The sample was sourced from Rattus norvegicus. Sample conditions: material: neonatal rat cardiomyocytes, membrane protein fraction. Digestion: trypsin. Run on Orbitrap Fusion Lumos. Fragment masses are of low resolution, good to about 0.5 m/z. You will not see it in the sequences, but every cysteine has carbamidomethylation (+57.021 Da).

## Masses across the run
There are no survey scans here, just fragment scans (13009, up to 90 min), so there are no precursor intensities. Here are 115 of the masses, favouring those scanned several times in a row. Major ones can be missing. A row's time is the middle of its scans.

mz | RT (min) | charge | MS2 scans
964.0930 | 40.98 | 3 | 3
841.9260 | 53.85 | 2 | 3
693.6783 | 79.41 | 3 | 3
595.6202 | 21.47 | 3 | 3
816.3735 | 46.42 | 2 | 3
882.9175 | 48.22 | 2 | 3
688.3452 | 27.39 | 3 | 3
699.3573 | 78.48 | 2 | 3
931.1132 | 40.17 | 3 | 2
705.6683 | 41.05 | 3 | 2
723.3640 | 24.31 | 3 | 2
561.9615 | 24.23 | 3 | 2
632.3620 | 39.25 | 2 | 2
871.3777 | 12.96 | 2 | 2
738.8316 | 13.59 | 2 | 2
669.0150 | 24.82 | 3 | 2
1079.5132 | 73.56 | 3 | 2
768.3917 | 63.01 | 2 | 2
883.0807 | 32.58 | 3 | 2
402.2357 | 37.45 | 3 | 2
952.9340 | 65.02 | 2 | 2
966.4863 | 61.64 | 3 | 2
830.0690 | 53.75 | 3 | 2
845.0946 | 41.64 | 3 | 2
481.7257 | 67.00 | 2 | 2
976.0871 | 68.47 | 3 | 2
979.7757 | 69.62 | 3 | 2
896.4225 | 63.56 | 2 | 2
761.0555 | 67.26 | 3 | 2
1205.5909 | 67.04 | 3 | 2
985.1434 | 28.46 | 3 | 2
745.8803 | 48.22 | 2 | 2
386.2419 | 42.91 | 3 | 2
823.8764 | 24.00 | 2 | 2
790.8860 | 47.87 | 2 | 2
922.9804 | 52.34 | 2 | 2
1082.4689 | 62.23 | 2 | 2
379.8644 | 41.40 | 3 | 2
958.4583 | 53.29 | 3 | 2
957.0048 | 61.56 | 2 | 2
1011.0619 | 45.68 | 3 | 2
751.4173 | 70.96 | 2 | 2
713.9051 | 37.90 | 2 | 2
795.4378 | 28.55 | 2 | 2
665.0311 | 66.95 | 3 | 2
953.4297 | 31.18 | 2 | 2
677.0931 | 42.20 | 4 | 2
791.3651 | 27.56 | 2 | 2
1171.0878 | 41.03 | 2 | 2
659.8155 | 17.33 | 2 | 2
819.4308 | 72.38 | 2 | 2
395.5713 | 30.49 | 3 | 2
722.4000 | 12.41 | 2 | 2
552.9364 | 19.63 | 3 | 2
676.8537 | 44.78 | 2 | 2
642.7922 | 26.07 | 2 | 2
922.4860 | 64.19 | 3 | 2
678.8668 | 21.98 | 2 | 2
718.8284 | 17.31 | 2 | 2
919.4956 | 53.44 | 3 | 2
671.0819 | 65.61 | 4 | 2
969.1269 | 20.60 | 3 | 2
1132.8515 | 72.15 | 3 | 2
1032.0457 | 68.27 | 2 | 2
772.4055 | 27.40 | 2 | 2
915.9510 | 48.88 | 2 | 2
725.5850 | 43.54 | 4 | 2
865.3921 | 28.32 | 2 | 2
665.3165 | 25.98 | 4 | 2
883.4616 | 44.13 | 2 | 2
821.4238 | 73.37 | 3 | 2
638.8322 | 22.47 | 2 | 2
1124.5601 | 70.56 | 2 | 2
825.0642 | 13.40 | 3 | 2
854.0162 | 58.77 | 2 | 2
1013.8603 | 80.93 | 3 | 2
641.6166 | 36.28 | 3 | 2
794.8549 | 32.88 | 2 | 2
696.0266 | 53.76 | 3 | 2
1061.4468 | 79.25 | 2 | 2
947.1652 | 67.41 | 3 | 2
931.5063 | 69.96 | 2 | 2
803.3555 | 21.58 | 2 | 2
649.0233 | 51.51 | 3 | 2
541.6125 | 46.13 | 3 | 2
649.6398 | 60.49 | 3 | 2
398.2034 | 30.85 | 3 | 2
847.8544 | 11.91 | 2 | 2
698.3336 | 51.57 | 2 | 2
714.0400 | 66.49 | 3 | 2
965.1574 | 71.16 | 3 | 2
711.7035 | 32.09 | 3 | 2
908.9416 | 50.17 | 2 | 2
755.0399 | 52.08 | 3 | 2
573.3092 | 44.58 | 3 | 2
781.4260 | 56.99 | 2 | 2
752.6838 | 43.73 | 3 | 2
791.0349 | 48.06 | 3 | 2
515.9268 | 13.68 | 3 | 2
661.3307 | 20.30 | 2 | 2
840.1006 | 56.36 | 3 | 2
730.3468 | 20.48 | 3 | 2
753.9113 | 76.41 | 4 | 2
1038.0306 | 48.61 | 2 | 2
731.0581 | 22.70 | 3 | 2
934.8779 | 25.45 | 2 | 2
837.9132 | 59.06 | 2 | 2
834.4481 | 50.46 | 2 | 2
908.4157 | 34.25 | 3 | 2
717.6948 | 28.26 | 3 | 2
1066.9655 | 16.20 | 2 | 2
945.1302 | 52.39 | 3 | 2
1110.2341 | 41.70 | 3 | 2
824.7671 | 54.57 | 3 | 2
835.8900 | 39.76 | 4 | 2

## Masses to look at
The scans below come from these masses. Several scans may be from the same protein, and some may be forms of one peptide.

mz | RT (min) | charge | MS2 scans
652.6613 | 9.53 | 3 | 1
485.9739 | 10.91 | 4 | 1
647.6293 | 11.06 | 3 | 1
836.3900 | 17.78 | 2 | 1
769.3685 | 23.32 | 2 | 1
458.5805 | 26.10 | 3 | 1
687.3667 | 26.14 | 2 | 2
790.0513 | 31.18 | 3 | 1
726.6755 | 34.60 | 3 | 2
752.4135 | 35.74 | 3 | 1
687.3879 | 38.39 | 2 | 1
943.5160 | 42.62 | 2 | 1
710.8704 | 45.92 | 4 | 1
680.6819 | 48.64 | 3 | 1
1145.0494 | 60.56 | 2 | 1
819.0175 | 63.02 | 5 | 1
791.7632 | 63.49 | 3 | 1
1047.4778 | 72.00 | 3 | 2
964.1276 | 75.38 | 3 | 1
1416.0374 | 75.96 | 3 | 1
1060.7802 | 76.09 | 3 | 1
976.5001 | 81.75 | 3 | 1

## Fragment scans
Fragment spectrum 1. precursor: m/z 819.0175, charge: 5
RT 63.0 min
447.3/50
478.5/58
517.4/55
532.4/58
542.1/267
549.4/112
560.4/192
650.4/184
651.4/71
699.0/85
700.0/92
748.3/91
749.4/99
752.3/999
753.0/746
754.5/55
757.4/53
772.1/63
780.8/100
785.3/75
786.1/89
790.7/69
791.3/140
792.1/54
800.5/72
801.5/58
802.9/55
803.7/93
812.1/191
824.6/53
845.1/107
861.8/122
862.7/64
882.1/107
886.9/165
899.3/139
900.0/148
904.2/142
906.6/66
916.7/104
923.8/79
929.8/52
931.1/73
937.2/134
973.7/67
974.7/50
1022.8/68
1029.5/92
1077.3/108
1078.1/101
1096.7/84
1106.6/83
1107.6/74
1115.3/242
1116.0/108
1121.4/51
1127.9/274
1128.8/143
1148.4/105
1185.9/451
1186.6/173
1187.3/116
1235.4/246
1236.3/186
Explained peaks:
y5: 549.4
y6 +T: 650.4
y7 +V: 749.4
y10 +PFI: 1106.6
y15²⁺: 812.1
b14²⁺: 699.0
b18²⁺: 916.7
b23²⁺: 1185.9
b31³⁺: 1077.3
y6 isotope: 651.4
y10 isotope: 1107.6
Assignment: GVDVVVGGHTNTFLYTGNPPSKEVPAGKYPFIVTSDDGR
Est. probability: 0.90
Protein: 5'-nucleotidase (Nt5e, P21588)

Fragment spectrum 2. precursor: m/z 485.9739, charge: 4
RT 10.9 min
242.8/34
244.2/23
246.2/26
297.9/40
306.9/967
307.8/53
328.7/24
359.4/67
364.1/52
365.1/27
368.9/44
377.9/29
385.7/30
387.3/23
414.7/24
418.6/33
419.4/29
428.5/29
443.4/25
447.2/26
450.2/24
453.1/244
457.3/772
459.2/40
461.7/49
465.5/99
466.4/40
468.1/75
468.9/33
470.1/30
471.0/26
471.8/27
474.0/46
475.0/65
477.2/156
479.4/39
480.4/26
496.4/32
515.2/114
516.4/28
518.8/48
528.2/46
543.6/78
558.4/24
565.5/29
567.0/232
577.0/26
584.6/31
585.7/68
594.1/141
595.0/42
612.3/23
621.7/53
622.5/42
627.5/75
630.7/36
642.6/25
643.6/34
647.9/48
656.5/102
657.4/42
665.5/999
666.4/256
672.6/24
Explained peaks:
y5²⁺: 306.9
b6: 647.9
b11²⁺: 665.5
y5-H2O: 594.1
b8²⁺ or y7²⁺: 457.3
b11-NH3²⁺ or b11-H2O²⁺: 656.5
Assignment: DQSSTEKHDWDPPDRK
Est. probability: 0.99
Protein: Sorbin and SH3 domain-containing protein 2 (Sorbs2, O35413)

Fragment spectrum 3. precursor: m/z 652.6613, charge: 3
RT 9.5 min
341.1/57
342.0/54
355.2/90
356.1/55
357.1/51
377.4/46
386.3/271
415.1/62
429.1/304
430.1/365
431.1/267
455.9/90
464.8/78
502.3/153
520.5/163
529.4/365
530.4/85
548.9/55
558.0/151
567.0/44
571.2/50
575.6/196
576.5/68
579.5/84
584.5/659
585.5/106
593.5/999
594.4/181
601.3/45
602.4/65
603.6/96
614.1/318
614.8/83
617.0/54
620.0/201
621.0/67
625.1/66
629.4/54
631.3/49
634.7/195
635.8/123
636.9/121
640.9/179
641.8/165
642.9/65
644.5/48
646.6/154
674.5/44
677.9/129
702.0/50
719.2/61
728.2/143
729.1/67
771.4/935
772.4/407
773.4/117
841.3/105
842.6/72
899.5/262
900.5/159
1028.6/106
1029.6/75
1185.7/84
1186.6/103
Explained peaks:
y4: 502.3
y5 +T: 603.6
y6 +A: 674.5
y7 +P: 771.4
y8 +A: 842.6
y9 +G: 899.5
y10 +E: 1028.6
y13²⁺ +GTA: 629.4
b5: 602.4
b8²⁺ +PGT: 429.1
b9²⁺ +A: 464.8
b10²⁺ +E: 529.4
b11²⁺ +G: 558.0
b12 +A: 1185.7
b12²⁺: 593.5
b17²⁺: 841.3
b9-H2O²⁺: 455.9
b10-H2O²⁺: 520.5
b11-H2O²⁺: 548.9
a3 or y7²⁺: 386.3
b12-H2O²⁺ or b5-H2O: 584.5
b15²⁺ or y15²⁺: 728.2
y7 isotope: 772.4
y10 isotope: 1029.6
Assignment: RKESTPGTAEGAPATPEEK
Est. probability: 0.99
Protein: Small muscular protein (Smpx, Q925F0)

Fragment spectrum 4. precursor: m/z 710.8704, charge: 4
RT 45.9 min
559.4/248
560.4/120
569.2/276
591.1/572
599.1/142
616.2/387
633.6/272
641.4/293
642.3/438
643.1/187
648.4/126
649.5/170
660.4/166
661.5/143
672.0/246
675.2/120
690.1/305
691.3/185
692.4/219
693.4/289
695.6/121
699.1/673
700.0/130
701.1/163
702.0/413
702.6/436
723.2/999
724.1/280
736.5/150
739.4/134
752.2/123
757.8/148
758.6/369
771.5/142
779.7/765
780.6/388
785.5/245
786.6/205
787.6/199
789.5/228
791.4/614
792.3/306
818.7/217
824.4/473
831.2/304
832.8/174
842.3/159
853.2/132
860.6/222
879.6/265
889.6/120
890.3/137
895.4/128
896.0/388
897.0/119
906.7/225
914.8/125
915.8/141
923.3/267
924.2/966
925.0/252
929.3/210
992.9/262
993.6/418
Explained peaks:
y14²⁺: 723.2
y15²⁺ +L: 779.7
y16²⁺ +F: 853.2
y23³⁺: 791.4
b14²⁺: 699.1
b16²⁺ +YT: 831.2
b6 or y16³⁺: 569.2
Assignment: GVDVVVGGHTNTFLYTGNPPSKEVPAGK
Est. probability: 0.90
Protein: 5'-nucleotidase (Nt5e, P21588)

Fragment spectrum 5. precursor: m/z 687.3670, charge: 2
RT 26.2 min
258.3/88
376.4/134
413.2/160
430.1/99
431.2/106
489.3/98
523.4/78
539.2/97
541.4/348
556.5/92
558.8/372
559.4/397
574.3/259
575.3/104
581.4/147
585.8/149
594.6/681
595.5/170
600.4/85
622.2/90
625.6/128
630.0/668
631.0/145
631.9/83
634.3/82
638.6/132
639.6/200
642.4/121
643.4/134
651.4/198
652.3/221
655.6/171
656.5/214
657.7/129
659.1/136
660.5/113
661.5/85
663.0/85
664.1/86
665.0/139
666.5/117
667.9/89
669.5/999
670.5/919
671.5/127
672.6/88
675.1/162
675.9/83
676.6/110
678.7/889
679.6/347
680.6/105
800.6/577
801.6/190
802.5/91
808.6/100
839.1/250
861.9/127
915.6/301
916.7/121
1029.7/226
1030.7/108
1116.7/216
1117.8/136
Explained peaks:
y3 +TKK: 376.4
y4 +L: 489.3
y7 +IPT: 800.6
y8 +D: 915.6
y9 +N: 1029.7
y10 +S: 1116.7
y10²⁺: 558.8
y11²⁺ +A: 594.6
y12²⁺ +A: 630.0
b6: 574.3
a5: 431.2
y2-NH3 or b3: 258.3
precursor-H2O²⁺: 678.7
b6 isotope: 575.3
y7 isotope: 801.6
y8 isotope: 916.7
y9 isotope: 1030.7
y10 isotope: 1117.8
Assignment: DAASNDIPTLTKK
Est. probability: 0.99
Protein: Reticulon-4 (Rtn4, Q9JK11)

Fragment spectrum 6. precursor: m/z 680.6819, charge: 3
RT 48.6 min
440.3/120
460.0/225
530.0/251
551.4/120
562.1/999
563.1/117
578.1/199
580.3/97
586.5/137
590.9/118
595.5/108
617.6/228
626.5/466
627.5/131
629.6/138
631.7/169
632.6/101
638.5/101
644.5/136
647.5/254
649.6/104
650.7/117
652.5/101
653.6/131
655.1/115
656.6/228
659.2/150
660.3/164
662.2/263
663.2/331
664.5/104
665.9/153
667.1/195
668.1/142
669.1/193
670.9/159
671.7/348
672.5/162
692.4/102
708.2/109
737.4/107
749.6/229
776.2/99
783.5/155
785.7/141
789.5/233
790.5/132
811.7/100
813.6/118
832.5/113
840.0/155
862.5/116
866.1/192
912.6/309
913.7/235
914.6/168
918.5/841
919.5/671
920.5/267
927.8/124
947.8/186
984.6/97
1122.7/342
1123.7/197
Explained peaks:
y5: 652.5
y6 +M: 783.5
y7 +E: 912.6
y9 +PL: 1122.7
y9²⁺: 562.1
y11²⁺ +YE: 708.2
y14²⁺ +VPI: 862.5
b6: 789.5
b7 +E: 918.5
b7²⁺: 460.0
b10²⁺ +PLE: 629.6
b14²⁺: 866.1
b15²⁺ +Y: 947.8
b5 or y10²⁺: 626.5
b6 isotope: 790.5
y9 isotope: 1123.7
Assignment: CRVPIYEPLEMDKVYK
Est. probability: 0.99
Protein: 5'-nucleotidase (Nt5e, P21588)

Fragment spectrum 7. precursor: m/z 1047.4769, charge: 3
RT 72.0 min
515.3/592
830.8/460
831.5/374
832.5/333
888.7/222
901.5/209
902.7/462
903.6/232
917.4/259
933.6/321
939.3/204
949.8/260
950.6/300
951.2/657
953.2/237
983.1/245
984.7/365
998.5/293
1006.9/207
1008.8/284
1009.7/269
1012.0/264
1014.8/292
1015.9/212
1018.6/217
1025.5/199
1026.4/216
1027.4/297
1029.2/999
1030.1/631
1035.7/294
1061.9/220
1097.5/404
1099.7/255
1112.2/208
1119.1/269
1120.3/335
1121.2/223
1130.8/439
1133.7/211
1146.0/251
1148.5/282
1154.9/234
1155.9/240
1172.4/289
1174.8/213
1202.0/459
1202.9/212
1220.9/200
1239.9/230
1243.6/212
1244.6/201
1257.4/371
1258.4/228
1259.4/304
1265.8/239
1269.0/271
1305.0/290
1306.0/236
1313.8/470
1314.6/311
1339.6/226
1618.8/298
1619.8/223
Explained peaks:
y5: 515.3
y8 +GFL: 832.5
y9 +T: 933.6
y19²⁺: 998.5
y21²⁺ +DQ: 1120.3
b14: 1618.8
b21²⁺: 1154.9
b23²⁺ +GF: 1257.4
b24²⁺ +L: 1313.8
b22-H2O²⁺: 1174.8
b14 isotope: 1619.8
Assignment: TTDELDQVDQNEMVSASESQTGFLPAAEK
Est. probability: 0.90
Protein: High affinity cationic amino acid transporter 1 (Slc7a1, P30823)

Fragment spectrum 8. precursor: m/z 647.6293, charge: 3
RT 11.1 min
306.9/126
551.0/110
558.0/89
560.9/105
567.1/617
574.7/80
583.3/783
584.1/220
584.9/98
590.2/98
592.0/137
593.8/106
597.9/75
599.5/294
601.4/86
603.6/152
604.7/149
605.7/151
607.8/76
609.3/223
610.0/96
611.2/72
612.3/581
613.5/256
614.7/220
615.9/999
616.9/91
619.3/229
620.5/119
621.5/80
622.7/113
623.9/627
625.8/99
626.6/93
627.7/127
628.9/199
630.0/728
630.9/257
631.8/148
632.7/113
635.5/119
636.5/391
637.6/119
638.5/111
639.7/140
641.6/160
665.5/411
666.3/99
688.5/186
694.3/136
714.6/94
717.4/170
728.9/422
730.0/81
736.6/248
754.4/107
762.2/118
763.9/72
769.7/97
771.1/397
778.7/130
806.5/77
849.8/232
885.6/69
Explained peaks:
y5: 612.3
y9²⁺: 583.3
b10²⁺: 607.8
b11²⁺ +D: 665.5
Assignment: DQSSTEKHDWDPPDRK
Est. probability: 0.90
Protein: Sorbin and SH3 domain-containing protein 2 (Sorbs2, O35413)

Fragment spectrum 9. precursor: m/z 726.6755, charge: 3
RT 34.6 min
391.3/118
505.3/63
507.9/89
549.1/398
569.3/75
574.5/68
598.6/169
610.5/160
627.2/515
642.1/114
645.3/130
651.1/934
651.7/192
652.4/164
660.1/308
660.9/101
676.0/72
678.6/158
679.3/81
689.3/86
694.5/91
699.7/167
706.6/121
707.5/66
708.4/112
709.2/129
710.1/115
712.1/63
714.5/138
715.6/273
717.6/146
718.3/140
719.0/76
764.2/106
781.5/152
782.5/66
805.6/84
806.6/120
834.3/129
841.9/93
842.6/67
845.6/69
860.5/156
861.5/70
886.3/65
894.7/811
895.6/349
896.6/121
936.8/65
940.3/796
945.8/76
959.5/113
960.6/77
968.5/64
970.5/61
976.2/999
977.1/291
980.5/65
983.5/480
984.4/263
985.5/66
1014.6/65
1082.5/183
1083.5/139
Explained peaks:
y4: 505.3
y5 +F: 652.4
y6 +E: 781.5
y8 +SD: 983.5
y9 +V: 1082.5
y10²⁺ +H: 610.5
y11²⁺ +V: 660.1
y15²⁺: 894.7
y16²⁺ +Y: 976.2
b3 +NIY: 391.3
b7: 860.5
b8 +V: 959.5
b9²⁺ +H: 549.1
b10²⁺ +V: 598.6
b11²⁺ +S: 642.1
b12²⁺ +D: 699.7
b13²⁺ +E: 764.2
b16²⁺ +FSE: 945.8
y12-H2O²⁺: 715.6
y16³⁺ or y11-H2O²⁺: 651.1
y6 isotope: 782.5
b7 isotope: 861.5
b8 isotope: 960.6
y8 isotope: 984.4
y9 isotope: 1083.5
Assignment: NIYPKDEVHVSDEFSENR
Est. probability: 0.99
Protein: Reticulon-4 (Rtn4, Q9JK11)

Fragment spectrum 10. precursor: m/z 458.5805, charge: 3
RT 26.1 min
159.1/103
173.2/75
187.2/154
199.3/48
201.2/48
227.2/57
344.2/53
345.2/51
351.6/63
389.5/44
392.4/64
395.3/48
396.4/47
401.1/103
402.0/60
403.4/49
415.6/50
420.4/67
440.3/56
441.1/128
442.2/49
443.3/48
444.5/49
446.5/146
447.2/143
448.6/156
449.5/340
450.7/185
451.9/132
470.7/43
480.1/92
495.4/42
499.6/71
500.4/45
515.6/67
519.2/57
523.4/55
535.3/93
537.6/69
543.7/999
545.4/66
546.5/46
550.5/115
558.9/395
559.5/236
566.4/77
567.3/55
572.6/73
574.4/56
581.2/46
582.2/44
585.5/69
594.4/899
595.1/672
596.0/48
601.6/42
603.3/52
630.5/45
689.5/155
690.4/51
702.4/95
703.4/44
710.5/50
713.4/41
Explained peaks:
y7²⁺: 401.1
y10²⁺ +SND: 558.9
y11²⁺ +A: 594.4
b2 +DA: 187.2
b11²⁺: 550.5
y8-H2O²⁺: 449.5
b5-H2O: 441.1
a2: 159.1
Assignment: DAASNDIPTLTKK
Est. probability: 0.90
Protein: Reticulon-4 (Rtn4, Q9JK11)

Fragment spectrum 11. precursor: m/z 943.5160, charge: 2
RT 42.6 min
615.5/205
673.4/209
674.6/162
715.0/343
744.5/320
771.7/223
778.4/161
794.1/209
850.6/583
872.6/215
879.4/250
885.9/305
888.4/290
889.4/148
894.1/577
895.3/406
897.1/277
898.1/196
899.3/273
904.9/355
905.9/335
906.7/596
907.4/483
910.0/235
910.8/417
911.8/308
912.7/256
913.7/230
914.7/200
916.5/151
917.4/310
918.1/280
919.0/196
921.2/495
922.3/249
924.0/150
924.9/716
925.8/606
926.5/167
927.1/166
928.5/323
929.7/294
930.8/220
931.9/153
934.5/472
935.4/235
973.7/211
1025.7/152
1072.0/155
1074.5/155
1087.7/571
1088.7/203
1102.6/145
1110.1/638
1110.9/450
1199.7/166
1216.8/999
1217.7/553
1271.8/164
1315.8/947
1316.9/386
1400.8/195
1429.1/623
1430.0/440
Explained peaks:
y5: 615.5
y6 +E: 744.5
y7 +K: 872.6
y8 +T: 973.7
y9 +N: 1087.7
y10 +E: 1216.8
y11 +V: 1315.8
y12 +L: 1429.1
y12²⁺: 715.0
y13²⁺ +I: 771.7
y15²⁺ +SA: 850.6
b12: 1271.8
b13 +E: 1400.8
y10-NH3: 1199.7
precursor-H2O²⁺: 934.5
y9 isotope: 1088.7
y10 isotope: 1217.7
y11 isotope: 1316.9
y12 isotope: 1430.0
Assignment: GESAILVENTKEEVIVR
Est. probability: 0.99
Protein: Reticulon-4 (Rtn4, Q9JK11)

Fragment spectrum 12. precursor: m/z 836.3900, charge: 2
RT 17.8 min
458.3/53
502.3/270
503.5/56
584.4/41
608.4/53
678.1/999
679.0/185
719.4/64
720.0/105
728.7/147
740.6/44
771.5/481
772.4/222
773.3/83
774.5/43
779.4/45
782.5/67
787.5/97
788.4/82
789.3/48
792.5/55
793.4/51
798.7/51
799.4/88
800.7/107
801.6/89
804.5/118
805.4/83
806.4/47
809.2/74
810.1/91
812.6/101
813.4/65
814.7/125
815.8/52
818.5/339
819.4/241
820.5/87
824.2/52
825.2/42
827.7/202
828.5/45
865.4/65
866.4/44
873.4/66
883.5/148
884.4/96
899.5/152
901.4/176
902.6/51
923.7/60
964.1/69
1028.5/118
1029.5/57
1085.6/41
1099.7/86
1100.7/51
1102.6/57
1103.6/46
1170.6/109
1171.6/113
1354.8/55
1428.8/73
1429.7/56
Compared with scan 3, the neutral mass is about 284.20 Da lighter. Shared peaks include that scan's y4, y7, y9 and y10. Moved by the same mass: that scan's b12 to 901.4 (b10 here).
Explained peaks:
y4: 502.3
y7 +PAT: 771.5
y9 +GA: 899.5
y10 +E: 1028.5
y11 +A: 1099.7
y14 +PGT: 1354.8
y14²⁺: 678.1
y15²⁺ +T: 728.7
b10: 901.4
b13 +PAT: 1170.6
b10-H2O: 883.5
a10: 873.4
precursor-H2O²⁺: 827.7
y4 isotope: 503.5
y7 isotope: 772.4
b10-H2O isotope: 884.4
b10 isotope: 902.6
y10 isotope: 1029.5
y11 isotope: 1100.7
Assignment: ESTPGTAEGAPATPEEK
Est. probability: 0.90
Protein: Small muscular protein (Smpx, Q925F0)

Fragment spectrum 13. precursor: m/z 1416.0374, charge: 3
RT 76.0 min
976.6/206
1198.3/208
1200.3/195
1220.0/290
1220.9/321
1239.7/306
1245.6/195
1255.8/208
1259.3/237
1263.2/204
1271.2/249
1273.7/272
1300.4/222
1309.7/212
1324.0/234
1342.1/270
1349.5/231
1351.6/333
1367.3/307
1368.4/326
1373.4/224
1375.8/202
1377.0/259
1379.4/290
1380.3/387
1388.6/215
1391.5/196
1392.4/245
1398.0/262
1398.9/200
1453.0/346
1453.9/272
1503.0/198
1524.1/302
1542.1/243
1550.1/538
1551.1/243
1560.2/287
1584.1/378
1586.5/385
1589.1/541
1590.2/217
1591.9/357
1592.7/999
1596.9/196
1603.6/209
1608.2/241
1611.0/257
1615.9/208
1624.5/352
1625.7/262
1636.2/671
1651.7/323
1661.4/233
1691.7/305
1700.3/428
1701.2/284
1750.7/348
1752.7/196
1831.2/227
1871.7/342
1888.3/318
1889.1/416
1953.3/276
Explained peaks:
y13: 1453.0
y14 +A: 1524.1
y25²⁺: 1375.8
y28²⁺ +TCS: 1550.1
y31²⁺ +EGD: 1700.3
y34²⁺ +DKV: 1871.7
b8: 976.6
b25²⁺: 1398.0
b27²⁺ +PI: 1503.0
b33²⁺: 1831.2
b34²⁺ +D: 1888.3
y30²⁺ or b30-H2O²⁺: 1636.2
y13 isotope: 1453.9
Assignment: MFILDKVEGDTCSLNEFTITGSTYAPIGEVQKDDKPVK
Est. probability: 0.90
Protein: Sarcoplasmic/endoplasmic reticulum calcium ATPase 2 (Atp2a2, P11507)

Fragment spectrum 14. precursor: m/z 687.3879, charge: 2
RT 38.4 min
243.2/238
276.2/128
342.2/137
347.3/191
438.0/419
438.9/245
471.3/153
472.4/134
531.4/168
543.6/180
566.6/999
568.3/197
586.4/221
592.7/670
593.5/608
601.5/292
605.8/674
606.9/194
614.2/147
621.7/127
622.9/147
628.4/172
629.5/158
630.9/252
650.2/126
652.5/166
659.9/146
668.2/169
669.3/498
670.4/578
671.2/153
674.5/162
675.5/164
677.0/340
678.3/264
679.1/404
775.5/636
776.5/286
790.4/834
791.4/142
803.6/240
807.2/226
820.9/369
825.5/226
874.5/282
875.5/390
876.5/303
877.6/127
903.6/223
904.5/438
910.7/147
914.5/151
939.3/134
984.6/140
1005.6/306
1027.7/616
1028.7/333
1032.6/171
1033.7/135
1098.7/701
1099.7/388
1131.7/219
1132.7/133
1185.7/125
Explained peaks:
y2 +KE: 276.2
y3 +A: 347.3
y5 +AI: 531.4
y7 +PF: 775.5
y8 +K: 903.6
y9 +E: 1032.6
y10 +V: 1131.7
y10²⁺: 566.6
y11²⁺ +E: 630.9
b2 +IE: 243.2
b3 +V: 342.2
b4 +E: 471.3
b8: 914.5
b9 +I: 1027.7
b10 +A: 1098.7
b7-H2O: 825.5
y7 isotope: 776.5
b9 isotope: 1028.7
y9 isotope: 1033.7
b10 isotope: 1099.7
y10 isotope: 1132.7
Assignment: IEVEKPFAIAKE
Est. probability: 0.99
Protein: Peptidyl-prolyl cis-trans isomerase B (Ppib, P24368)

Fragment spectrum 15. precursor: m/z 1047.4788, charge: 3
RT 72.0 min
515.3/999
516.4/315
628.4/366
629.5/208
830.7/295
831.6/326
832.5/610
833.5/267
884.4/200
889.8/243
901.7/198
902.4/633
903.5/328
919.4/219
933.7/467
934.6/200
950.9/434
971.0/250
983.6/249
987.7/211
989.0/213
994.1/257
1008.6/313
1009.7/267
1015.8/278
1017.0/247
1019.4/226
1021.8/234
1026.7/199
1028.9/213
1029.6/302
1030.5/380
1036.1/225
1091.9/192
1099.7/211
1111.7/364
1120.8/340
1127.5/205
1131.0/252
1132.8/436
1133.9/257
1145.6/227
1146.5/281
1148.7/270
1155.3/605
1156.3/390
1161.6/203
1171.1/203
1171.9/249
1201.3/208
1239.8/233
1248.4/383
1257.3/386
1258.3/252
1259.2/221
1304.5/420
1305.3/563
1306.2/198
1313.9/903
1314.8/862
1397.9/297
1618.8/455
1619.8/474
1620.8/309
The same precursor as scan 7 and at about the same time. The peaks in common include scan 7's b14, b21²⁺, b23²⁺, b24²⁺, y5, y8 and y9.
Explained peaks:
y5: 515.3
y6 +L: 628.4
y8 +GF: 832.5
y9 +T: 933.7
y11 +SQ: 1148.7
b8: 902.4
b10 +DQ: 1145.6
b14: 1618.8
b21²⁺: 1155.3
b23²⁺ +GF: 1257.3
b24²⁺ +L: 1313.9
b26²⁺ +PA: 1397.9
b10-H2O: 1127.5
y5 isotope: 516.4
y8 isotope: 833.5
b8 isotope: 903.5
y9 isotope: 934.6
b14 isotope: 1619.8
Assignment: TTDELDQVDQNEMVSASESQTGFLPAAEK
Est. probability: 0.90
Protein: High affinity cationic amino acid transporter 1 (Slc7a1, P30823)

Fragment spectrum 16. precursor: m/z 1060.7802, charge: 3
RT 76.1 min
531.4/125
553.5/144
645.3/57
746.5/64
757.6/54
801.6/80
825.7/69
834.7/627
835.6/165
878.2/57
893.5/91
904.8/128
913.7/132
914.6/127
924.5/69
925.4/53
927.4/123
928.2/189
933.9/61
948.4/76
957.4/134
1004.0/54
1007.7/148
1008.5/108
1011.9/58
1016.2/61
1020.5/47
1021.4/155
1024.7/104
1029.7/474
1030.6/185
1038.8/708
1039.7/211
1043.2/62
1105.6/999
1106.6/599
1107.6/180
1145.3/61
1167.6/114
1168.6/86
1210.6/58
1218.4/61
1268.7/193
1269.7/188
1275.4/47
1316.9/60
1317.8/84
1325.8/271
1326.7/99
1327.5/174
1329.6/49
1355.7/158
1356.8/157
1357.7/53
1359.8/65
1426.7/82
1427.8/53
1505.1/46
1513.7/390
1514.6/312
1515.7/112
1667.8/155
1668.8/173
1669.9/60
Explained peaks:
y4: 531.4
y5 +N: 645.3
y6 +T: 746.5
y7 +F: 893.5
y8 +D: 1008.5
y9 +P: 1105.6
y9²⁺: 553.5
y10 +Y: 1268.7
y11 +S: 1355.7
y12 +A: 1426.7
y15 +PGS: 1667.8
y16²⁺ +W: 927.4
y17²⁺ +C: 1007.7
b8: 924.5
b10 +GW: 1167.6
b11 +C: 1327.5
b16²⁺: 913.7
b18²⁺ +SY: 1038.8
b21²⁺ +PDF: 1218.4
b23²⁺ +TN: 1325.8
b18-H2O²⁺: 1029.7
y15²⁺ or b14²⁺: 834.7
b12 or y13: 1513.7
y9 isotope: 1106.6
b10 isotope: 1168.6
y10 isotope: 1269.7
y11 isotope: 1356.8
y12 isotope: 1427.8
y15 isotope: 1668.8
Assignment: TRDGSDYEGWCWPGSASYPDFTNPQMR
Est. probability: 0.99
Protein: Glucosidase II alpha subunit (Ganab, D3ZAN3)

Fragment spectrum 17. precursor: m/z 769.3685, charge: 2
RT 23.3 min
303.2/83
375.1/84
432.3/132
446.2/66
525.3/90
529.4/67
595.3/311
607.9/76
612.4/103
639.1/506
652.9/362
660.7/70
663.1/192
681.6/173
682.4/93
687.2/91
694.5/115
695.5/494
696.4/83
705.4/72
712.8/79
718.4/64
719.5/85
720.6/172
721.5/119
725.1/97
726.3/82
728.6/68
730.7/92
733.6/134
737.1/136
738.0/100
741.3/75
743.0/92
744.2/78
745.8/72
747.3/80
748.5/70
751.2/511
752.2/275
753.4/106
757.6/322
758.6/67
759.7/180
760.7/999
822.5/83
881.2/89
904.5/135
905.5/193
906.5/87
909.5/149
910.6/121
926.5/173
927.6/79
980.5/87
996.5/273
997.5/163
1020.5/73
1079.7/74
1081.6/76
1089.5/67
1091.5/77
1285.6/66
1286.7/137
Explained peaks:
y3 +AGR: 303.2
y4 +E: 432.3
y5 +Y: 595.3
y6 +V: 694.5
y7 +Q: 822.5
y8 +S: 909.5
y9 +S: 996.5
y13²⁺: 705.4
b5-NH3: 525.3
b6-NH3: 612.4
b9-NH3: 926.5
b10-NH3: 1089.5
precursor-H2O²⁺: 760.7
b9-NH3 isotope: 927.6
y9 isotope: 997.5
Assignment: QLDGQSSQVYEAGR
Est. probability: 0.99
Protein: Zinc finger CCCH domain-containing protein 14 (Zc3h14, Q7TMD5)

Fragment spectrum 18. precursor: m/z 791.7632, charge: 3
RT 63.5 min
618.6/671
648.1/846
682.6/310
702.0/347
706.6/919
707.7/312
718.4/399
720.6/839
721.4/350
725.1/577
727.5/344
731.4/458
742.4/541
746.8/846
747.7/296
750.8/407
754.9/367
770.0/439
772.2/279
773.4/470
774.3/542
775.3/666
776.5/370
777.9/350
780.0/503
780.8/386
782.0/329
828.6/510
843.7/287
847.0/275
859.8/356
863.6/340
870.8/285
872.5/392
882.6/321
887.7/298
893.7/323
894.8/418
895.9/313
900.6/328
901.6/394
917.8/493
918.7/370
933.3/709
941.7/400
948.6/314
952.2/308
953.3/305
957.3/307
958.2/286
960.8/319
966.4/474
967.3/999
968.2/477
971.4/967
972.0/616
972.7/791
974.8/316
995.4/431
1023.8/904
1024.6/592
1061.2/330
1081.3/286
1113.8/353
Explained peaks:
y7: 775.3
y14²⁺: 780.0
y16²⁺ +DC: 917.8
y17²⁺ +V: 967.3
y18²⁺ +I: 1023.8
b8: 872.5
b20²⁺: 1113.8
y7 isotope: 776.5
Assignment: DVIIVDCGKIEVEKPFAIAKE
Est. probability: 0.90
Protein: Peptidyl-prolyl cis-trans isomerase B (Ppib, P24368)

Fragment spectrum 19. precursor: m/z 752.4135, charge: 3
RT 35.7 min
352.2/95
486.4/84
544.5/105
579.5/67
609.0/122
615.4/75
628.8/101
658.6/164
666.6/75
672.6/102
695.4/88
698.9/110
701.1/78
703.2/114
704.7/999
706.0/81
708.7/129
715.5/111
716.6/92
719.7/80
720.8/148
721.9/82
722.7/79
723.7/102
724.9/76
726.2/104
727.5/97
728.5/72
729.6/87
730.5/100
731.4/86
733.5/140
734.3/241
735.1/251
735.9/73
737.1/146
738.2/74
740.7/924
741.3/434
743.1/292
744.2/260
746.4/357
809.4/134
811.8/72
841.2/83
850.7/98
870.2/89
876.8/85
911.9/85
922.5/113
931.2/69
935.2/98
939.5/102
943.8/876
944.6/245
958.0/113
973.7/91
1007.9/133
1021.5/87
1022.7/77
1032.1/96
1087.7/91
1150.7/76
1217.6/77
Compared with scan 11, this peptide measures about 369.20 Da heavier. Recurring here: that scan's y5, y8, y9 and y15²⁺.
Explained peaks:
y4: 486.4
y5 +E: 615.4
y8 +TKE: 973.7
y9 +N: 1087.7
y9²⁺: 544.5
y10²⁺ +E: 609.0
y11²⁺ +V: 658.6
y15²⁺: 850.7
y17²⁺ +GE: 943.8
y18²⁺ +K: 1007.9
y19³⁺ +P: 704.7
y20³⁺ +S: 733.5
b4-H2O: 352.2
b9-H2O: 809.4
b10-H2O: 922.5
b12-H2O: 1150.7
b16-H2O²⁺: 811.8
b20-H2O²⁺: 1032.1
precursor-H2O³⁺: 746.4
Assignment: GSPKGESAILVENTKEEVIVR
Est. probability: 0.99
Protein: Reticulon-4 (Rtn4, Q9JK11)

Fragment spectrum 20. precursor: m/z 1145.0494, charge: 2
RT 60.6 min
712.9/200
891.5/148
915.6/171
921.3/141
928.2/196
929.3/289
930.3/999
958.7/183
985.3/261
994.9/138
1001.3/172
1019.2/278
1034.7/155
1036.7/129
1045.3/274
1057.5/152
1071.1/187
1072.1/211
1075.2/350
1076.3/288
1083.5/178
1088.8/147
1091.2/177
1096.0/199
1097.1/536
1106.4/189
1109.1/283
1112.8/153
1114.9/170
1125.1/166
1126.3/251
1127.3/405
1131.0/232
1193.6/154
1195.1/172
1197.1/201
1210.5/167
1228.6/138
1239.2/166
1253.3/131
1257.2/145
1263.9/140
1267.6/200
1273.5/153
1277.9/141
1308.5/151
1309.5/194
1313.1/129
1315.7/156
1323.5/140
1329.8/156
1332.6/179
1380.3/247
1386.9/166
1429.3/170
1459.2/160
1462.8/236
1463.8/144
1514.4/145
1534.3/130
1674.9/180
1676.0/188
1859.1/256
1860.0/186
Explained peaks:
y10: 1228.6
y11 +S: 1315.7
y12 +F: 1462.8
y14 +PD: 1674.9
y16 +PS: 1859.1
y16²⁺: 930.3
y18²⁺ +TE: 1045.3
y19²⁺ +S: 1088.8
y12 isotope: 1463.8
y14 isotope: 1676.0
y16 isotope: 1860.0
Assignment: LSTEPSPDFSNYSEIAKFEK
Est. probability: 0.99
Protein: Reticulon-4 (Rtn4, Q9JK11)

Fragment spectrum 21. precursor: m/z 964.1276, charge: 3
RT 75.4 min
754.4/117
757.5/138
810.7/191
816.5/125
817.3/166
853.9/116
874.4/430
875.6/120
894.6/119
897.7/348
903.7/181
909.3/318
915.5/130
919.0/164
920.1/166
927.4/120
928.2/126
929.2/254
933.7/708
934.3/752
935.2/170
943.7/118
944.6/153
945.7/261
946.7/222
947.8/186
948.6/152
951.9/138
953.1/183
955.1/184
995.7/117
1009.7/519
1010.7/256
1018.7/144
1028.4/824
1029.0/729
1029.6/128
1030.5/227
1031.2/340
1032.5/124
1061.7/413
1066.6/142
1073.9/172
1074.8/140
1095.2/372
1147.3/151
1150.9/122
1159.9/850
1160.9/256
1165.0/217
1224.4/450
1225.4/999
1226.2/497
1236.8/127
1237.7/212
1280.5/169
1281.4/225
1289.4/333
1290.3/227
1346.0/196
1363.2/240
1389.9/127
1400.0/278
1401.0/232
Explained peaks:
y13²⁺: 757.5
y18²⁺: 1030.5
y19²⁺ +E: 1095.2
y20²⁺ +E: 1159.9
y21²⁺ +M: 1225.4
y22²⁺ +Q: 1289.4
y23³⁺ +L: 897.7
b16²⁺: 929.2
Assignment: ISLQMEEFNTAIYSNDDLLSSKEDK
Est. probability: 0.90
Protein: Reticulon-4 (Rtn4, Q9JK11)

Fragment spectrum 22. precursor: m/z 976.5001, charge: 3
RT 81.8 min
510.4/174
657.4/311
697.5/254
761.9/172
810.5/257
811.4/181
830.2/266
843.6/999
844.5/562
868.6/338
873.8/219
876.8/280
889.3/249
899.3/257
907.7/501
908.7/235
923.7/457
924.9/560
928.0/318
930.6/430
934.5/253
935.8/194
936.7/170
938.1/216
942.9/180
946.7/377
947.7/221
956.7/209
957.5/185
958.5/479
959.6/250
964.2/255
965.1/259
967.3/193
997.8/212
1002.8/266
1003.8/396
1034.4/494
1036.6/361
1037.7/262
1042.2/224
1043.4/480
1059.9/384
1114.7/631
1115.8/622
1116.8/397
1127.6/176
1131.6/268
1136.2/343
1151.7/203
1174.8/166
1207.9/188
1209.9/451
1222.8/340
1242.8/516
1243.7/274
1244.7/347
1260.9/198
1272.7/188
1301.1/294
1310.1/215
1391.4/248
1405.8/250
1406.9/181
Explained peaks:
y4: 510.4
y5 +F: 657.4
y7 +IW: 956.7
y9 +GT: 1114.7
y10 +Q: 1242.8
y11 +Y: 1405.8
y15²⁺: 889.3
y16²⁺ +D: 946.7
y18²⁺ +LL: 1059.9
b6: 697.5
b7 +L: 810.5
b8 +L: 923.7
b9 +L: 1036.6
b10 +D: 1151.7
b14²⁺: 761.9
b16²⁺ +YQ: 907.7
b19²⁺ +GTI: 1043.4
b20²⁺ +W: 1136.2
b21²⁺ +F: 1209.9
b23²⁺ +TV: 1310.1
y6 or b15²⁺: 843.6
b11 or y21²⁺: 1222.8
b24²⁺ or y24-H2O²⁺: 1391.4
b9 isotope: 1037.7
y10 isotope: 1243.7
y11 isotope: 1406.9
Assignment: KEEPNVLLLDAGDQYQGTIWFTVYK
Est. probability: 0.99
Protein: 5'-nucleotidase (Nt5e, P21588)

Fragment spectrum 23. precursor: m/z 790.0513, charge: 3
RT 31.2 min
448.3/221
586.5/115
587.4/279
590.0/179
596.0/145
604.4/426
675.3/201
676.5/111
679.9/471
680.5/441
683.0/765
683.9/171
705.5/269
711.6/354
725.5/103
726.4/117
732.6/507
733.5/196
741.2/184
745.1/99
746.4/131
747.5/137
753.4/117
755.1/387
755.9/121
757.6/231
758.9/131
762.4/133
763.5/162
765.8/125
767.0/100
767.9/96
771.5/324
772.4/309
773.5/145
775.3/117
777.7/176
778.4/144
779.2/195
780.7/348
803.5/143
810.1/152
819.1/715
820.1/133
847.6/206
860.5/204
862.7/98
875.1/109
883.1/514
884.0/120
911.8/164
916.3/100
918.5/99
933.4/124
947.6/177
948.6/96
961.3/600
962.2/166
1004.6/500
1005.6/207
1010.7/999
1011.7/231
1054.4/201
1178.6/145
Explained peaks:
y4: 448.3
y6 +GV: 604.4
y7 +A: 675.3
y8 +G: 732.6
y9 +A: 803.5
y10 +G: 860.5
y11 +S: 947.6
y12 +G: 1004.6
y13²⁺ +W: 596.0
y15²⁺ +PA: 679.9
b12: 1178.6
b12²⁺: 590.0
b13²⁺ +W: 683.0
b14²⁺ +G: 711.6
b15²⁺ +S: 755.1
b17²⁺ +GA: 819.1
b18²⁺ +G: 847.6
b19²⁺ +A: 883.1
b21²⁺ +GV: 961.3
b22²⁺ +V: 1010.7
b17-H2O²⁺: 810.1
y8 isotope: 733.5
y11 isotope: 948.6
y12 isotope: 1005.6
Assignment: GARPAQQDGEPAWGSGAGAGVVSSR
Est. probability: 0.99
Protein: Reticulon-1 (Rtn1, Q64548)

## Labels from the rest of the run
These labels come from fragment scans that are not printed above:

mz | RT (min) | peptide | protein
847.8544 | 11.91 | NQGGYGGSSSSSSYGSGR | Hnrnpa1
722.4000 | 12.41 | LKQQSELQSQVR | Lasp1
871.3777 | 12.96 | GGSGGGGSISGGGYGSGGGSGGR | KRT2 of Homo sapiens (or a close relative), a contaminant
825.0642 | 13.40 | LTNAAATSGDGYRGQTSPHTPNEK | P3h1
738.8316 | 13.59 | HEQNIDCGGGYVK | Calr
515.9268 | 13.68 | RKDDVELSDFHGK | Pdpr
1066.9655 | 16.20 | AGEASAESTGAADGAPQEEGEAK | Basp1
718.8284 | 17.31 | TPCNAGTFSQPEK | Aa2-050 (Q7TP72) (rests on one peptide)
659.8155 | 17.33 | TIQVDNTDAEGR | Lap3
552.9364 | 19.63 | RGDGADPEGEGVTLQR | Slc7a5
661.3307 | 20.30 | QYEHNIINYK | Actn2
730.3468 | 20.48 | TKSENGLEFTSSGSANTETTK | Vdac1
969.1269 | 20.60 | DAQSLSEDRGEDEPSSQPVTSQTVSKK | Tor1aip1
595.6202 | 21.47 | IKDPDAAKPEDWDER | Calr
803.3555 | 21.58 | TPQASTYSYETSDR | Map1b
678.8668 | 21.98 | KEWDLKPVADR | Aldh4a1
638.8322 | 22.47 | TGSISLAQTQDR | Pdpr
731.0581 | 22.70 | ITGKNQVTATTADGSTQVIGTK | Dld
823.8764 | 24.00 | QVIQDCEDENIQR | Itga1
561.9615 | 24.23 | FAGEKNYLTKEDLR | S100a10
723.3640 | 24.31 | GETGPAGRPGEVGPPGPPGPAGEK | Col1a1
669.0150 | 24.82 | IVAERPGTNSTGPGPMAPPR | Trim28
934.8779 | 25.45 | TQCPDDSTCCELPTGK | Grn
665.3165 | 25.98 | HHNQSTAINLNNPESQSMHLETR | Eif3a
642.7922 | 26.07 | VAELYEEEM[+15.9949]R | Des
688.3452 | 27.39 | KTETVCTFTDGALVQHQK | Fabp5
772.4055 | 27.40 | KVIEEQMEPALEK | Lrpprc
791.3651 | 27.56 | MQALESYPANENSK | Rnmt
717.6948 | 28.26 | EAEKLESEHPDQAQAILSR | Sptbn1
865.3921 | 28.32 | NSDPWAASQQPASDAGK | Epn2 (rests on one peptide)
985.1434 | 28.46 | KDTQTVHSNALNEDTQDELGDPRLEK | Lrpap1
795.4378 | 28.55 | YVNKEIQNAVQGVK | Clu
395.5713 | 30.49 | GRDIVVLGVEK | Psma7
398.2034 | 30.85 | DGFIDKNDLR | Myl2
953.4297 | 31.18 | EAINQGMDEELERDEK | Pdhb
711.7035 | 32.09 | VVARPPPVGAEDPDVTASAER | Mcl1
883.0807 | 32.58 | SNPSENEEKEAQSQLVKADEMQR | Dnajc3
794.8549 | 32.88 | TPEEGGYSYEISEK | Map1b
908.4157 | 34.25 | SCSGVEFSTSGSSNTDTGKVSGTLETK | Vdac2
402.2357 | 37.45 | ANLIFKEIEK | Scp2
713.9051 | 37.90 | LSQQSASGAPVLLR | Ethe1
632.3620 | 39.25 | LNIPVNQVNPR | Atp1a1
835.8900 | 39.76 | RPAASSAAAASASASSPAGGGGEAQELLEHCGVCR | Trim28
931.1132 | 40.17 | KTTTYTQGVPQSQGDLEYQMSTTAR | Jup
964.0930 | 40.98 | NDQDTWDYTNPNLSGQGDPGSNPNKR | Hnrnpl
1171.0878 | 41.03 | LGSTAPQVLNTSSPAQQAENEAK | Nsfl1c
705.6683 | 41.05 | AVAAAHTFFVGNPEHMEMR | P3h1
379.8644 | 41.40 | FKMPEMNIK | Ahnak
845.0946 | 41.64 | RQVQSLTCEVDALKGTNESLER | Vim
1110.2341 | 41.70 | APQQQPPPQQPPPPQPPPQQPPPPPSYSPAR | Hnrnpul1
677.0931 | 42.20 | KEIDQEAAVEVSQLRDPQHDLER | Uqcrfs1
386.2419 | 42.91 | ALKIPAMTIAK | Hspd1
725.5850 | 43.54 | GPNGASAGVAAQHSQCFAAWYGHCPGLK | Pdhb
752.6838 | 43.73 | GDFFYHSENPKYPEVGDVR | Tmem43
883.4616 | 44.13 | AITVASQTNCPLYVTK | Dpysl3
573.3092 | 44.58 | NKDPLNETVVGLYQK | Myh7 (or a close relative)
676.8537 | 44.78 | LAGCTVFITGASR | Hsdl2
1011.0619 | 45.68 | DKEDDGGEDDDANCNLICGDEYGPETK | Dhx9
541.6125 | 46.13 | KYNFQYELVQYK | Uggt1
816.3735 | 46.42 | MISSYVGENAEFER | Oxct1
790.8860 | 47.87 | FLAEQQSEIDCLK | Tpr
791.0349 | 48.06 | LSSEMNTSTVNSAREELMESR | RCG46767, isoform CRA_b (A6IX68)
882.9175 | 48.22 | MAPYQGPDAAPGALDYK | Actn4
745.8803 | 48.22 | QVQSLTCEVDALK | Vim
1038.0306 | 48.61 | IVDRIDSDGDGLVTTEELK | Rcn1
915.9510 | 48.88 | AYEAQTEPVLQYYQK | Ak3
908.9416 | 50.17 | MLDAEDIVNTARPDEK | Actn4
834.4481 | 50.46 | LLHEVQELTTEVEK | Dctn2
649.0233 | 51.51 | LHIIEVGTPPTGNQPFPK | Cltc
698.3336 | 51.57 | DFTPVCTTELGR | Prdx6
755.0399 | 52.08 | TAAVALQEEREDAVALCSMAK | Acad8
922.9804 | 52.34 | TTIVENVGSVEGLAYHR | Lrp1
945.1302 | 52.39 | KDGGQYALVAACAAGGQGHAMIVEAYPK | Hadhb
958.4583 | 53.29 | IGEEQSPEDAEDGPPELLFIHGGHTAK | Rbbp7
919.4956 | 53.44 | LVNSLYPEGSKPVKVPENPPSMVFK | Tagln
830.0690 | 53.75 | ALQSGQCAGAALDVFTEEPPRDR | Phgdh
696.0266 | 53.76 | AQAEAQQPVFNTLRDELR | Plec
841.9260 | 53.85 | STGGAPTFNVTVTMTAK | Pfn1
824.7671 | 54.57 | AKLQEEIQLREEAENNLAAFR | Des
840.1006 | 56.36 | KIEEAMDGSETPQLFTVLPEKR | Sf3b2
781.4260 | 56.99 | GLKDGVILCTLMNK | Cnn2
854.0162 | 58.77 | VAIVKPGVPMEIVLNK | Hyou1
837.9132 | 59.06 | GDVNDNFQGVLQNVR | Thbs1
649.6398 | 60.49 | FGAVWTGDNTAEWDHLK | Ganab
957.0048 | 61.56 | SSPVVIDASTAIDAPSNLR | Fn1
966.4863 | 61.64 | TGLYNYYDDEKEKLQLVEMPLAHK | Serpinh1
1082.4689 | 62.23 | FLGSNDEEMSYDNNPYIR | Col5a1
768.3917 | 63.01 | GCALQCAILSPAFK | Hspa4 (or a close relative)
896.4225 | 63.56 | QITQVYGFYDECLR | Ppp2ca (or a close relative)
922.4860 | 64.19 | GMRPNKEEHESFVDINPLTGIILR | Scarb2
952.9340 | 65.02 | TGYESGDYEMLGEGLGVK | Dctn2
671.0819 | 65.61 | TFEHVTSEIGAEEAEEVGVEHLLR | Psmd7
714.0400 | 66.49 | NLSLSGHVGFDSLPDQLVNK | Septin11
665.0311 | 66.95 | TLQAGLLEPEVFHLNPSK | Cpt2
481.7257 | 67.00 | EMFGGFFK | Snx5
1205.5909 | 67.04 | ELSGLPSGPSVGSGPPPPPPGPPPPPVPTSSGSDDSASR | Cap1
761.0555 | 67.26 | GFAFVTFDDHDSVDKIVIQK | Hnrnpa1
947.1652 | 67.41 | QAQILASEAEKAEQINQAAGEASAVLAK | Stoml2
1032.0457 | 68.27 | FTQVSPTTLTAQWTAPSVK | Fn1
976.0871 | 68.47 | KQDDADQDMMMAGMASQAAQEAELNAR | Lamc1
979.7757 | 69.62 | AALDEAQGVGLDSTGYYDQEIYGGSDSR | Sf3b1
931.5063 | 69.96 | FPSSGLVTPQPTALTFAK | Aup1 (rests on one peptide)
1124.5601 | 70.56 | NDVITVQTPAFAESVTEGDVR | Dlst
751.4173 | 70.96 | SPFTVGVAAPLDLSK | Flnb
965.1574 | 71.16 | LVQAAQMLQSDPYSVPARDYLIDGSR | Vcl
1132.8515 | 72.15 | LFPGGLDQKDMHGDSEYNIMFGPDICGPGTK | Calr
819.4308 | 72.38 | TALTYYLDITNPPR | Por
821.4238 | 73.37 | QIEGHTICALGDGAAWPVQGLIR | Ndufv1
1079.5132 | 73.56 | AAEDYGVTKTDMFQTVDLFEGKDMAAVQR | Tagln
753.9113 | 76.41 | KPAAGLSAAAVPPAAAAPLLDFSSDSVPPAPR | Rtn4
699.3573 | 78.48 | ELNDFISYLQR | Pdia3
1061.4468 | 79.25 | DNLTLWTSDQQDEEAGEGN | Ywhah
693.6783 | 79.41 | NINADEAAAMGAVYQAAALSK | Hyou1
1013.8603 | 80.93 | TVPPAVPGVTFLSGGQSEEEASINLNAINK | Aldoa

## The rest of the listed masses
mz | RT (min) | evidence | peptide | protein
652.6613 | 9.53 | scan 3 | RKESTPGTAEGAPATPEEK | Smpx
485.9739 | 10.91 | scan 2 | DQSSTEKHDWDPPDRK | Sorbs2
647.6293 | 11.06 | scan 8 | DQSSTEKHDWDPPDRK | Sorbs2
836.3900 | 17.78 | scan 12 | ESTPGTAEGAPATPEEK | Smpx
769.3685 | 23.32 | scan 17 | QLDGQSSQVYEAGR | Zc3h14
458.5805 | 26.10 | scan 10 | DAASNDIPTLTKK | Rtn4
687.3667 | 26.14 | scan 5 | DAASNDIPTLTKK | Rtn4
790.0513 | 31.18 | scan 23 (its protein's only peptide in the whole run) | GARPAQQDGEPAWGSGAGAGVVSSR | Rtn1 (rests on one peptide)
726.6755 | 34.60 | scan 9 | NIYPKDEVHVSDEFSENR | Rtn4
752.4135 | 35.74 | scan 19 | GSPKGESAILVENTKEEVIVR | Rtn4
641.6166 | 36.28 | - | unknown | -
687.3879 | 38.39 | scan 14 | IEVEKPFAIAKE | Ppib
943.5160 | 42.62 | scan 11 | GESAILVENTKEEVIVR | Rtn4
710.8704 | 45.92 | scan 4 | GVDVVVGGHTNTFLYTGNPPSKEVPAGK | Nt5e
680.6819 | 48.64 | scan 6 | CRVPIYEPLEMDKVYK | Nt5e
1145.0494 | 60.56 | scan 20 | LSTEPSPDFSNYSEIAKFEK | Rtn4
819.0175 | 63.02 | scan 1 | GVDVVVGGHTNTFLYTGNPPSKEVPAGKYPFIVTSDDGR | Nt5e
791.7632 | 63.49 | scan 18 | DVIIVDCGKIEVEKPFAIAKE | Ppib
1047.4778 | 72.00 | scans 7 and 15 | TTDELDQVDQNEMVSASESQTGFLPAAEK | Slc7a1
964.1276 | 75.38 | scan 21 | ISLQMEEFNTAIYSNDDLLSSKEDK | Rtn4
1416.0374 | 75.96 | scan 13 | MFILDKVEGDTCSLNEFTITGSTYAPIGEVQKDDKPVK | Atp2a2
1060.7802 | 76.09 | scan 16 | TRDGSDYEGWCWPGSASYPDFTNPQMR | Ganab
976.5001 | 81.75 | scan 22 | KEEPNVLLLDAGDQYQGTIWFTVYK | Nt5e

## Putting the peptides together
- Scans 1, 4, 6 and 22: 4 peptides of 5'-nucleotidase (Nt5e, P21588). These scans cover residues 75-99, 237-275 and 481-496 of its 576 residues.
- Scans 3 and 12: 2 peptides of Small muscular protein (Smpx, Q925F0). These scans cover residues 33-51 of its 85 residues.
- Scans 5, 9, 10, 11, 19, 20 and 21: 6 peptides of Reticulon-4 (Rtn4, Q9JK11). These scans cover residues 294-314, 684-703, 787-799, 802-826 and 896-913 of its 1163 residues.
- Scans 14 and 18: 2 peptides of Peptidyl-prolyl cis-trans isomerase B (Ppib, P24368). These scans cover residues 196-216 of its 216 residues.